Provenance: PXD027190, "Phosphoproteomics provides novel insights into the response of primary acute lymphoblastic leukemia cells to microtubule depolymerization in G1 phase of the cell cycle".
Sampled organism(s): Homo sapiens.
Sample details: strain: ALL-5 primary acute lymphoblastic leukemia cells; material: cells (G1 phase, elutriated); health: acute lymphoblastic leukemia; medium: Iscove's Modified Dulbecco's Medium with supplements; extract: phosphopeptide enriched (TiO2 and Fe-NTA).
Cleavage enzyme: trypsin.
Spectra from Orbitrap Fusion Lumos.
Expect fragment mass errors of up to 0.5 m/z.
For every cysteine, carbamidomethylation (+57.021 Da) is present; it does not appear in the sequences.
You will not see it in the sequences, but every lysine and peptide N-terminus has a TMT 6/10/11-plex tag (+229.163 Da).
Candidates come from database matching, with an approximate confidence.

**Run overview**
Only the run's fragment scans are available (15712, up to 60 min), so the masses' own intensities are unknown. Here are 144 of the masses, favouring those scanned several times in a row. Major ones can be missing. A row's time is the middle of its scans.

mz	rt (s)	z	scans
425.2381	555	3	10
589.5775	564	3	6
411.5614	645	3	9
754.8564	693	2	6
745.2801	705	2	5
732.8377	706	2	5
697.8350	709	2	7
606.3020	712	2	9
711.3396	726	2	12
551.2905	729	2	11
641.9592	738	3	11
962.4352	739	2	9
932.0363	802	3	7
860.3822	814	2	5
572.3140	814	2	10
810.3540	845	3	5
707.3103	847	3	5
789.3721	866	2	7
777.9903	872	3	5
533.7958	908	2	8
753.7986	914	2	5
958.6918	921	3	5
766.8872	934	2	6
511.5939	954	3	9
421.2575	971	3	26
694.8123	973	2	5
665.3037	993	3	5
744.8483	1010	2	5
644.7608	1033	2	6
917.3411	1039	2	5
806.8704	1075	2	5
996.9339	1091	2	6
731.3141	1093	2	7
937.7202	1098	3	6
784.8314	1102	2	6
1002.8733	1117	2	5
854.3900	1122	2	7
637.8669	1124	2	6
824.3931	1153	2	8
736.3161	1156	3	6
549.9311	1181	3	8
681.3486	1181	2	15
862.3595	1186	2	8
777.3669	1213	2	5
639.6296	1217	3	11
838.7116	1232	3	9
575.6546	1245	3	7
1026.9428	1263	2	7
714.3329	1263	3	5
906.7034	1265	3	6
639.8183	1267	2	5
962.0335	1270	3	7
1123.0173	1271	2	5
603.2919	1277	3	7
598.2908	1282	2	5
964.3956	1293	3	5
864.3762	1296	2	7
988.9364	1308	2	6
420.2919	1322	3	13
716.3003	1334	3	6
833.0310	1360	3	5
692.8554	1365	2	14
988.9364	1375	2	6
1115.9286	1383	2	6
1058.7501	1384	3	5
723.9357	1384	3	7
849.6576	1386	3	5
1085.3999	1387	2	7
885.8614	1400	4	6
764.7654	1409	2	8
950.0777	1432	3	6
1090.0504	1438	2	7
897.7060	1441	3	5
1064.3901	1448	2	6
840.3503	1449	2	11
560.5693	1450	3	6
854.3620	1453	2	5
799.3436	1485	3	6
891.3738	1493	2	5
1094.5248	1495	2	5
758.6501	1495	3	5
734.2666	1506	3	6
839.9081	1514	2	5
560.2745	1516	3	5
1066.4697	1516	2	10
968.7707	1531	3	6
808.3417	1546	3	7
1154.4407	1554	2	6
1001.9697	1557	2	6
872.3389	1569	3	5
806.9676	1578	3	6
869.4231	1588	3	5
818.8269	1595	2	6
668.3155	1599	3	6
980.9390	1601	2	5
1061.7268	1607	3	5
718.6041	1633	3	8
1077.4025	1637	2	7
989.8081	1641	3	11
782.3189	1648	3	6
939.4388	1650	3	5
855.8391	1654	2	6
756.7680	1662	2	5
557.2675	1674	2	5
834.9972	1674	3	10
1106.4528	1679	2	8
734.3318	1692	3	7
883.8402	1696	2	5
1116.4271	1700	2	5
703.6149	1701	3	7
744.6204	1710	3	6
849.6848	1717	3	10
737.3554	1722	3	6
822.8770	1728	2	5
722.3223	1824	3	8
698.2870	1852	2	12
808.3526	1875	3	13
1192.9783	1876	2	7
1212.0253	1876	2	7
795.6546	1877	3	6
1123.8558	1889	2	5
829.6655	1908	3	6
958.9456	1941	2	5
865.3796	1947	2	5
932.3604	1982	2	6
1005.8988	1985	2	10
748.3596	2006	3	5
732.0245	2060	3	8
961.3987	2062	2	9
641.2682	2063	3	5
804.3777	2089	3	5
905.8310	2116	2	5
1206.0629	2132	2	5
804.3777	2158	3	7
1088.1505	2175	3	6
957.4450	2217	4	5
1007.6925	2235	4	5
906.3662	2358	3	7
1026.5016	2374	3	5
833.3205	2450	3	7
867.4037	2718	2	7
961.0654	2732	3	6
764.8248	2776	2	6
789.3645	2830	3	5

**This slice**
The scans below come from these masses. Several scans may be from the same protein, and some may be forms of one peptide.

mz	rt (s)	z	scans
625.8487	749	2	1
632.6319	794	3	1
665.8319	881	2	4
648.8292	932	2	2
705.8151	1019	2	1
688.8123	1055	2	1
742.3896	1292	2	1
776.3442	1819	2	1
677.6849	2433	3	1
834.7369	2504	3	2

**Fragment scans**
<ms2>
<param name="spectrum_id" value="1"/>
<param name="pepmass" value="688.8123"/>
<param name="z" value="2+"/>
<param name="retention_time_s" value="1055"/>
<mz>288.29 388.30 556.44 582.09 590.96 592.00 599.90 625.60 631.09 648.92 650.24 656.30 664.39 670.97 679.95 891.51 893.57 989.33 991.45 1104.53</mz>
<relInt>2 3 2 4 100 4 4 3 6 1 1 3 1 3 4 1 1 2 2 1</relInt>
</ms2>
Assignment: SAPAS[+79.9663]QAS[+79.9663]LR
Chance of being right: 90%
Source protein: Nuclear mitotic apparatus protein 1 (NUMA1, Q14980)
Assigned peaks: 288.29 = y2; 388.30 = b2; 891.51 = y8-H3PO4; 625.60 = b5-H3PO4; 991.45 = b8-H3PO4; 1104.53 = b9-H3PO4; 679.95 = prec-H2O^2+

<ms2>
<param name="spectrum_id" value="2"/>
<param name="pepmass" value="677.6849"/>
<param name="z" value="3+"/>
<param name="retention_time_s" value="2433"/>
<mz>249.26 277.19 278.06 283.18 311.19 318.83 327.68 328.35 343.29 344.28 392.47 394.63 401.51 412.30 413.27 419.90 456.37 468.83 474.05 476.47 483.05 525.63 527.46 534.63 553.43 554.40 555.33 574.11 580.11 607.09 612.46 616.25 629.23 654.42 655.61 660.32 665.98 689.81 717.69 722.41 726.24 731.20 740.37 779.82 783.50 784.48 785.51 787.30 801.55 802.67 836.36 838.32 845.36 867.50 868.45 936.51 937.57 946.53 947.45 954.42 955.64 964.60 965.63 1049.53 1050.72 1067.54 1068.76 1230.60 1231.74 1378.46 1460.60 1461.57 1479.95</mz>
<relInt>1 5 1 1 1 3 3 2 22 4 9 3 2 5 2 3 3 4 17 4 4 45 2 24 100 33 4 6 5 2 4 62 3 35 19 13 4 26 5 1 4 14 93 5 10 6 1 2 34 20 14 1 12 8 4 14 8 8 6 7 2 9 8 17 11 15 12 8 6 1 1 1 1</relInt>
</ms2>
Assignment: VES[+79.9663]LESLYFTPIPAR
Chance of being right: 95%
Source protein: Nuclear mitotic apparatus protein 1 (NUMA1, Q14980)
Assigned peaks: 343.29 = y3; 456.37 = y4; 553.43 = y5; 277.19 = y5^2+; 654.42 = y6; 327.68 = y6^2+; 801.55 = y7; 401.51 = y7^2+; 964.60 = y8; 483.05 = y8^2+; 787.30 = y13^2+; 867.50 = b5; 954.42 = b6; 1067.54 = b7; 534.63 = b7^2+; 1230.60 = b8; 616.25 = b8^2+; 689.81 = b9^2+; 845.36 = b12^2+; 783.50 = y7-H2O; 392.47 = y7-H2O^2+; 474.05 = y8-H2O^2+; 527.46 = b3-H3PO4; 936.51 = b6-H2O; 1049.53 = b7-H2O; 525.63 = b7-H2O^2+; 731.20 = b10-H2O^2+; 554.40 = y5 M+1; 655.61 = y6 M+1; 802.67 = y7 M+1; 868.45 = b5 M+1; 937.57 = b6-H2O M+1; 1050.72 = b7-H2O M+1; 1231.74 = b8 M+1

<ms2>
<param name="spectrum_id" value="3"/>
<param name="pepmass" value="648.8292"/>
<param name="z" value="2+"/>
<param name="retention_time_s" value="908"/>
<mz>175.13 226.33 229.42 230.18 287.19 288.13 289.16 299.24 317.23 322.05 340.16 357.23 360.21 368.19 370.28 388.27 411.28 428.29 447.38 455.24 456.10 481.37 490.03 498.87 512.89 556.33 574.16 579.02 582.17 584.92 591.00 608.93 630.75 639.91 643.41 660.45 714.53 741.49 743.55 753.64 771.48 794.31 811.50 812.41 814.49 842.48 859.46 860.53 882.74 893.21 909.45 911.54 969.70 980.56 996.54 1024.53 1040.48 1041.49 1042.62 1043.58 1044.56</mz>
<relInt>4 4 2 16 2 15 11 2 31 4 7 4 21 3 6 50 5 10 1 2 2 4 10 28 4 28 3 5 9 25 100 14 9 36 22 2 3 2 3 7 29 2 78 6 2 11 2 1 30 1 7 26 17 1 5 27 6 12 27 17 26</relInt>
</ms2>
Assignment: SAPASQAS[+79.9663]LR
Chance of being right: 99%
Source protein: Nuclear mitotic apparatus protein 1 (NUMA1, Q14980)
Assigned peaks: 175.13 = y1; 288.13 = y2; 455.24 = y3; 741.49 = y6; 909.45 = y8; 317.23 = b1; 388.27 = b2; 771.48 = b6; 842.48 = b7; 357.23 = y3-H3PO4; 428.29 = y4-H3PO4; 714.53 = y7-H3PO4; 794.31 = y7-H2O; 811.50 = y8-H3PO4; 370.28 = b2-H2O; 911.54 = b8-H3PO4; 1024.53 = b9-H3PO4; 360.21 = a2; 814.49 = a7; 556.33 = b4 or y5-H3PO4; 643.41 = b5 or y6-H3PO4; 639.91 = prec-H2O^2+

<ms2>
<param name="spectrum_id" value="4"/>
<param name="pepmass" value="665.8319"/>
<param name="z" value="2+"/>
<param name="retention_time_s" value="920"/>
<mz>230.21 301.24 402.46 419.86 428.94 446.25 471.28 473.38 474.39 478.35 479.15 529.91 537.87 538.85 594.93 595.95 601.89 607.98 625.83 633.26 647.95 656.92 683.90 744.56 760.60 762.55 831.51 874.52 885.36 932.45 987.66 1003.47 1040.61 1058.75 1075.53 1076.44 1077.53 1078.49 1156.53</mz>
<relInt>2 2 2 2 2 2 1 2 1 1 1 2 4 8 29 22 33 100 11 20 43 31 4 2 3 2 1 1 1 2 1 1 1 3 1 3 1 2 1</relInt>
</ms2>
Assignment: ATS[+79.9663]STQSLAR
Chance of being right: 70%
Alternative assignments: ATSS[+79.9663]TQSLAR, 15%
Source protein: Nuclear mitotic apparatus protein 1 (NUMA1, Q14980)
Assigned peaks (first sequence): 762.55 = y7; 301.24 = b1; 831.51 = y8-H3PO4; 932.45 = y9-H3PO4; 471.28 = b3-H3PO4; 874.52 = b7-H3PO4; 987.66 = b8-H3PO4; 1058.75 = b9-H3PO4; 656.92 = prec-H2O^2+

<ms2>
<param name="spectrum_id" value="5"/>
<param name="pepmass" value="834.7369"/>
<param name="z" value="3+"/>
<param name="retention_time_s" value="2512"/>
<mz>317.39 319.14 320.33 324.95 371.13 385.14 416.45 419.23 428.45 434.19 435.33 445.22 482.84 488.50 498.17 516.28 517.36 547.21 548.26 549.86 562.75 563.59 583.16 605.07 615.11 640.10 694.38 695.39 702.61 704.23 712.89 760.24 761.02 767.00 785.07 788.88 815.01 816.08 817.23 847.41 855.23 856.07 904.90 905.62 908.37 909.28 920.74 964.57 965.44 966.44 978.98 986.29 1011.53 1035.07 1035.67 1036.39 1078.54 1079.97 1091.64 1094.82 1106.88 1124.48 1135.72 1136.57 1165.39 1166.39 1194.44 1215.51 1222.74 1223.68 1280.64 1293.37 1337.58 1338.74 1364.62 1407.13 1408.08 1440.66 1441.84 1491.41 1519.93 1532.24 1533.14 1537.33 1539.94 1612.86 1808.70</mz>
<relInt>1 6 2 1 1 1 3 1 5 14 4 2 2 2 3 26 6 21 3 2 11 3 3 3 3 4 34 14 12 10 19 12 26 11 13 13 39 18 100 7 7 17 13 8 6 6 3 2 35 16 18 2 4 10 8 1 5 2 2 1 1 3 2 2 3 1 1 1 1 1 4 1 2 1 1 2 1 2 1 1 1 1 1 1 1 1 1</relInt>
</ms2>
Assignment: SQAPLES[+79.9663]SLDSLGDVFLDSGR
Chance of being right: 60%
Alternative assignments: SQAPLESS[+79.9663]LDSLGDVFLDSGR, 40%
Source protein: Nuclear mitotic apparatus protein 1 (NUMA1, Q14980)
Assigned peaks (first sequence): 319.14 = y3; 434.19 = y4; 547.21 = y5; 694.38 = y6; 908.37 = y8; 965.44 = y9; 1078.54 = y10; 583.16 = y11^2+; 1280.64 = y12; 445.22 = b2; 516.28 = b3; 1337.58 = b10; 712.89 = b11^2+; 904.90 = b15^2+; 1035.07 = b17^2+; 498.17 = b3-H2O; 1011.53 = b8-H3PO4; 1124.48 = b9-H3PO4; 562.75 = b9-H3PO4^2+; 760.24 = b12-H2O^2+; 788.88 = b13-H2O^2+; 856.07 = b15-H3PO4^2+; 986.29 = b17-H3PO4^2+; 704.23 = b11-H2O^2+ or b11-NH3^2+; 435.33 = y4 M+1; 517.36 = b3 M+1; 548.26 = y5 M+1; 695.39 = y6 M+1; 966.44 = y9 M+1; 1338.74 = b10 M+1

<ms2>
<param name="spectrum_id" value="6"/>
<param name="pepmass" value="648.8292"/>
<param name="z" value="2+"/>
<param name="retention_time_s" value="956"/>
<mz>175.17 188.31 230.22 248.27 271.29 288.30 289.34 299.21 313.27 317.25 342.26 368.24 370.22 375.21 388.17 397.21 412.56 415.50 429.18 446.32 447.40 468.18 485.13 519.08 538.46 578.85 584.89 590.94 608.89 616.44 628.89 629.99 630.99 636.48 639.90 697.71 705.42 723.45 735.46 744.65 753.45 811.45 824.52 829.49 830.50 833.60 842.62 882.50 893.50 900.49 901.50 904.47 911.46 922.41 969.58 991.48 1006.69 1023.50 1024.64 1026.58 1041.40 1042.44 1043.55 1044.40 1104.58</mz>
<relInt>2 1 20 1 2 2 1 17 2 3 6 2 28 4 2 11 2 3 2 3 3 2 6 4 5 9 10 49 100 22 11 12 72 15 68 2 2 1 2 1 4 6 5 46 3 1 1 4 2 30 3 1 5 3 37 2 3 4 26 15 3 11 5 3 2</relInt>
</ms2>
Assignment: S[+79.9663]APASQASLR
Chance of being right: 99%
Source protein: Nuclear mitotic apparatus protein 1 (NUMA1, Q14980)
Assigned peaks: 175.17 = y1; 288.30 = y2; 375.21 = y3; 446.32 = y4; 829.49 = y8; 415.50 = y8^2+; 900.49 = y9; 397.21 = b1; 468.18 = b2; 636.48 = b4; 723.45 = b5; 922.41 = b7; 271.29 = y2-NH3; 811.45 = y8-H2O; 882.50 = y9-H2O; 370.22 = b2-H3PO4; 538.46 = b4-H3PO4; 705.42 = b5-H2O; 753.45 = b6-H3PO4; 824.52 = b7-H3PO4; 904.47 = b7-H2O; 911.46 = b8-H3PO4; 991.48 = b8-H2O; 1024.64 = b9-H3PO4; 1104.58 = b9-H2O; 639.90 = prec-H2O^2+; 830.50 = y8 M+1; 901.50 = y9 M+1

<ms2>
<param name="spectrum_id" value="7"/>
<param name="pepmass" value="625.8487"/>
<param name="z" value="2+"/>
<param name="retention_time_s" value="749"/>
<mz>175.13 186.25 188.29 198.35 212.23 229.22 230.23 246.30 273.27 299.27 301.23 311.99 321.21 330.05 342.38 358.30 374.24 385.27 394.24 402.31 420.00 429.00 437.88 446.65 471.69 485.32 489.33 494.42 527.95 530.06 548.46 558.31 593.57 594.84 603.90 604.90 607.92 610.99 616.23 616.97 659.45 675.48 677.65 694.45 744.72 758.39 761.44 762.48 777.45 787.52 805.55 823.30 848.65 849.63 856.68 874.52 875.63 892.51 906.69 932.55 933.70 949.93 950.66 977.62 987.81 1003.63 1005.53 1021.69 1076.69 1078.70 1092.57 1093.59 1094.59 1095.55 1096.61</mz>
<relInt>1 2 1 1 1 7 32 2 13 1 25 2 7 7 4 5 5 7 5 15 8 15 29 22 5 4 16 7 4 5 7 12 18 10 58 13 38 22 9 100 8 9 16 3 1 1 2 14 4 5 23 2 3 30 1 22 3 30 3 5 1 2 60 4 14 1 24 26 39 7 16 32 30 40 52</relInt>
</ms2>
Assignment: ATSSTQSLAR
Chance of being right: 99%
Source protein: Nuclear mitotic apparatus protein 1 (NUMA1, Q14980)
Assigned peaks: 175.13 = y1; 246.30 = y2; 675.48 = y6; 762.48 = y7; 849.63 = y8; 950.66 = y9; 301.23 = b1; 402.31 = b2; 489.33 = b3; 677.65 = b5; 805.55 = b6; 892.51 = b7; 1005.53 = b8; 1076.69 = b9; 229.22 = y2-NH3; 342.38 = y3-NH3; 932.55 = y9-H2O; 558.31 = b4-H2O; 659.45 = b5-H2O; 787.52 = b6-H2O; 874.52 = b7-H2O; 987.81 = b8-H2O; 273.27 = a1; 374.24 = a2; 548.46 = a4; 777.45 = a6; 977.62 = a8; 616.97 = prec-H2O^2+

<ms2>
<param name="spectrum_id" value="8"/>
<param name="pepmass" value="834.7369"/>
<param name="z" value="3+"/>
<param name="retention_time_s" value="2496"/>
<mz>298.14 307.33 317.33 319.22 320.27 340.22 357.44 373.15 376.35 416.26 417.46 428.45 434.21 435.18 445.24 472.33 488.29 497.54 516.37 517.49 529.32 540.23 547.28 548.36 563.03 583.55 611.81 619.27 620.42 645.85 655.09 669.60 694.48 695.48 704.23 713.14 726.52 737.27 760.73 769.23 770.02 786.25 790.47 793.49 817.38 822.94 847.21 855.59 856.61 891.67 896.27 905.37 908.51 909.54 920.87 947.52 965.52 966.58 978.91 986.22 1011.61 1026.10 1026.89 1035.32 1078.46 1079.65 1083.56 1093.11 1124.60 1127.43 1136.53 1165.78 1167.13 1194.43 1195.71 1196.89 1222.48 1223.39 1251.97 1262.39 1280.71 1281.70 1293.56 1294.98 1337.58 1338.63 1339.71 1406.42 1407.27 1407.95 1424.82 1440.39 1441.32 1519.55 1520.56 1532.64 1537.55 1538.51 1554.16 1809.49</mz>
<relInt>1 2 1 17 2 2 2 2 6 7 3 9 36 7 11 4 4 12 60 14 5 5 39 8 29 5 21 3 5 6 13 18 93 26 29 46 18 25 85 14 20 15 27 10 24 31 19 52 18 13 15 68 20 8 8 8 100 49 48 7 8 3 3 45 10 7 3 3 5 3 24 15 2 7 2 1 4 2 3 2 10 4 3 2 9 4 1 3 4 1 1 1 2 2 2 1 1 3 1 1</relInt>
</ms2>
Assignment: SQAPLES[+79.9663]SLDSLGDVFLDSGR
Chance of being right: 65%
Alternative assignments: SQAPLESS[+79.9663]LDSLGDVFLDSGR, 35%
Source protein: Nuclear mitotic apparatus protein 1 (NUMA1, Q14980)
Assigned peaks (first sequence): 319.22 = y3; 434.21 = y4; 547.28 = y5; 694.48 = y6; 793.49 = y7; 908.51 = y8; 965.52 = y9; 1078.46 = y10; 1165.78 = y11; 583.55 = y11^2+; 1280.71 = y12; 445.24 = b2; 516.37 = b3; 726.52 = b5; 428.45 = b6^2+; 611.81 = b9^2+; 1337.58 = b10; 669.60 = b10^2+; 713.14 = b11^2+; 905.37 = b15^2+; 978.91 = b16^2+; 1035.32 = b17^2+; 1136.53 = b19^2+; 416.26 = y4-H2O; 529.32 = y5-H2O; 947.52 = y9-H2O; 1011.61 = b8-H3PO4; 1124.60 = b9-H3PO4; 563.03 = b9-H3PO4^2+; 620.42 = b10-H3PO4^2+; 760.73 = b12-H2O^2+; 986.22 = b17-H3PO4^2+; 1026.10 = b17-H2O^2+; 1083.56 = b18-H2O^2+; 488.29 = a3; 855.59 = b14^2+ or b6; 896.27 = b15-H2O^2+ or y17-H3PO4^2+; 435.18 = y4 M+1; 517.49 = b3 M+1; 548.36 = y5 M+1; 695.48 = y6 M+1; 909.54 = y8 M+1; 966.58 = y9 M+1; 1079.65 = y10 M+1; 1281.70 = y12 M+1; 1338.63 = b10 M+1

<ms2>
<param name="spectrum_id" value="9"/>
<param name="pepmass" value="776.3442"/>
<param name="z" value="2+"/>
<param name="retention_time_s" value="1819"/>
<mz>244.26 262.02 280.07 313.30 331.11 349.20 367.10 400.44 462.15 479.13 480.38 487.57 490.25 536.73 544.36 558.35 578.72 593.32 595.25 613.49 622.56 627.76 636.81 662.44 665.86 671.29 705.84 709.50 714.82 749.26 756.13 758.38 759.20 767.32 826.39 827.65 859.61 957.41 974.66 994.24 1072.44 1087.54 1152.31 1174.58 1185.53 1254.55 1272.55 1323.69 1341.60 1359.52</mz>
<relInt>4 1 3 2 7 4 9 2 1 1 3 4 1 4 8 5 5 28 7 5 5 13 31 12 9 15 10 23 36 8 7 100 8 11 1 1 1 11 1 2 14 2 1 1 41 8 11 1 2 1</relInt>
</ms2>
Assignment: GLSAS[+79.9663]TMDLSSSS
Chance of being right: 90%
Alternative assignments: GLSAST[+79.9663]MDLSSSS, 5%
Source protein: Kinesin light chain 4 (KLC4, Q9NSK0)
Assigned peaks (first sequence): 280.07 = y3; 367.10 = y4; 480.38 = y5; 595.25 = y6; 994.24 = y9; 558.35 = b4; 826.39 = b6; 957.41 = b7; 1072.44 = b8; 1185.53 = b9; 1272.55 = b10; 1359.52 = b11; 349.20 = y4-H2O; 1087.54 = b9-H3PO4; 1174.58 = b10-H3PO4; 1254.55 = b10-H2O; 1341.60 = b11-H2O; 767.32 = prec-H2O^2+

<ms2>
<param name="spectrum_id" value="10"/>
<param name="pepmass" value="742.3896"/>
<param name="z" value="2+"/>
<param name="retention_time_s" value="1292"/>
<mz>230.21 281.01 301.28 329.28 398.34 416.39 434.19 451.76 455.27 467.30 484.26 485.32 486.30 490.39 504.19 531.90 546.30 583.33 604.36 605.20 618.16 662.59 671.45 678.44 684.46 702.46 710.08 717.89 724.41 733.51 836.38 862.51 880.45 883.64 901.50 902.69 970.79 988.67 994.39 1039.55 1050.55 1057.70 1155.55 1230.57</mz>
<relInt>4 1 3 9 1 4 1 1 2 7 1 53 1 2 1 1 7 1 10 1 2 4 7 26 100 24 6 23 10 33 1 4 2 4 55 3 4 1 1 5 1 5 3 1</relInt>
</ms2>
Assignment: VSS[+79.9663]PTVNTTLR
Chance of being right: 90%
Alternative assignments: VS[+79.9663]SPTVNTTLR, 5%
Source protein: Kinesin light chain 4 (KLC4, Q9NSK0)
Assigned peaks (first sequence): 490.39 = y4; 604.36 = y5; 901.50 = y8; 1155.55 = y10; 329.28 = b1; 416.39 = b2; 583.33 = b3; 880.45 = b6; 883.64 = y8-H2O; 1050.55 = y9-H2O; 1057.70 = y10-H3PO4; 485.32 = b3-H3PO4; 862.51 = b6-H2O; 301.28 = a1; 733.51 = prec-H2O^2+; 486.30 = b3-H3PO4 M+1; 605.20 = y5 M+1; 902.69 = y8 M+1

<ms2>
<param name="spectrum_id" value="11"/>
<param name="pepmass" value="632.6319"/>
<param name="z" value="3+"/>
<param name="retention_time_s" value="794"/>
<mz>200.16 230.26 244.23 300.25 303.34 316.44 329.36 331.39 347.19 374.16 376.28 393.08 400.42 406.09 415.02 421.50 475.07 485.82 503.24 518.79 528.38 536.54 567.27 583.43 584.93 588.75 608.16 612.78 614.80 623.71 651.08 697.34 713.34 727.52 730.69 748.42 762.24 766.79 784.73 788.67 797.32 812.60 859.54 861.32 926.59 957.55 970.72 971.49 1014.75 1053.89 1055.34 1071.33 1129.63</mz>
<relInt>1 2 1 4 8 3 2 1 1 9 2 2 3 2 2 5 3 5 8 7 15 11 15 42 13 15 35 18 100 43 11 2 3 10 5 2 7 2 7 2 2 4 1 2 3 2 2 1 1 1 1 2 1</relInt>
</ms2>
Assignment: AVQAQGGES[+79.9663]QQEAQR
Chance of being right: 99%
Source protein: Nuclear mitotic apparatus protein 1 (NUMA1, Q14980)
Assigned peaks: 303.34 = y2; 374.16 = y3; 503.24 = y4; 316.44 = y5^2+; 926.59 = y7; 400.42 = b2; 727.52 = b5; 784.73 = b6; 421.50 = b7^2+; 485.82 = b8^2+; 697.34 = b11^2+; 762.24 = b12^2+; 861.32 = b14^2+; 415.02 = y7-H3PO4^2+; 957.55 = y8-H3PO4; 536.54 = y10-H3PO4^2+; 748.42 = b13-H3PO4^2+; 812.60 = b14-H3PO4^2+; 528.38 = b3 or y8^2+

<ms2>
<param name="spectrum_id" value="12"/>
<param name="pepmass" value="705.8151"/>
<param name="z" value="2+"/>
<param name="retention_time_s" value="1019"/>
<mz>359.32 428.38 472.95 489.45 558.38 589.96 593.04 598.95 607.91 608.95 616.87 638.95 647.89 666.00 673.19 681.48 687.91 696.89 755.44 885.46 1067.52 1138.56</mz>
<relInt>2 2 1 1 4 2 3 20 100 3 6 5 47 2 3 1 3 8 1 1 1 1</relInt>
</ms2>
Assignment: ATSS[+79.9663]TQS[+79.9663]LAR
Chance of being right: 70%
Alternative assignments: ATS[+79.9663]STQS[+79.9663]LAR, 10%; AT[+79.9663]SSTQS[+79.9663]LAR, 5%
Source protein: Nuclear mitotic apparatus protein 1 (NUMA1, Q14980)
Assigned peaks (first sequence): 359.32 = y3; 885.46 = b6; 428.38 = y4-H3PO4; 558.38 = b4-H3PO4; 1067.52 = b8-H3PO4; 1138.56 = b9-H3PO4; 696.89 = prec-H2O^2+

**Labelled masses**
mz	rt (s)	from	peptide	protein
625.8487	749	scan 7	ATSSTQSLAR	NUMA1
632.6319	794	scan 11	AVQAQGGES[+79.9663]QQEAQR	NUMA1
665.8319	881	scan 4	ATS[+79.9663]STQSLAR (site uncertain)	NUMA1
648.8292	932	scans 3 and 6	S[+79.9663]APASQASLR	NUMA1
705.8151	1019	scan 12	ATSS[+79.9663]TQS[+79.9663]LAR (site uncertain)	NUMA1
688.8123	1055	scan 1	SAPAS[+79.9663]QAS[+79.9663]LR	NUMA1
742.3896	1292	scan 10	VSS[+79.9663]PTVNTTLR (site uncertain)	KLC4
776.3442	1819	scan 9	GLSAS[+79.9663]TMDLSSSS (site uncertain)	KLC4
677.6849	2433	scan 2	VES[+79.9663]LESLYFTPIPAR	NUMA1
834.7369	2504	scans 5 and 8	SQAPLES[+79.9663]SLDSLGDVFLDSGR (site uncertain)	NUMA1

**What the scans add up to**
- Scans 1, 2, 3, 4, 5, 6, 7, 8, 11 and 12: 5 peptides of Nuclear mitotic apparatus protein 1 (NUMA1, Q14980). These scans cover residues 1574-1588, 1767-1802 and 1840-1859 of its 2115 residues.
- Scans 9 and 10: 2 peptides of Kinesin light chain 4 (KLC4, Q9NSK0). These scans cover residues 458-468 and 607-619 of its 619 residues.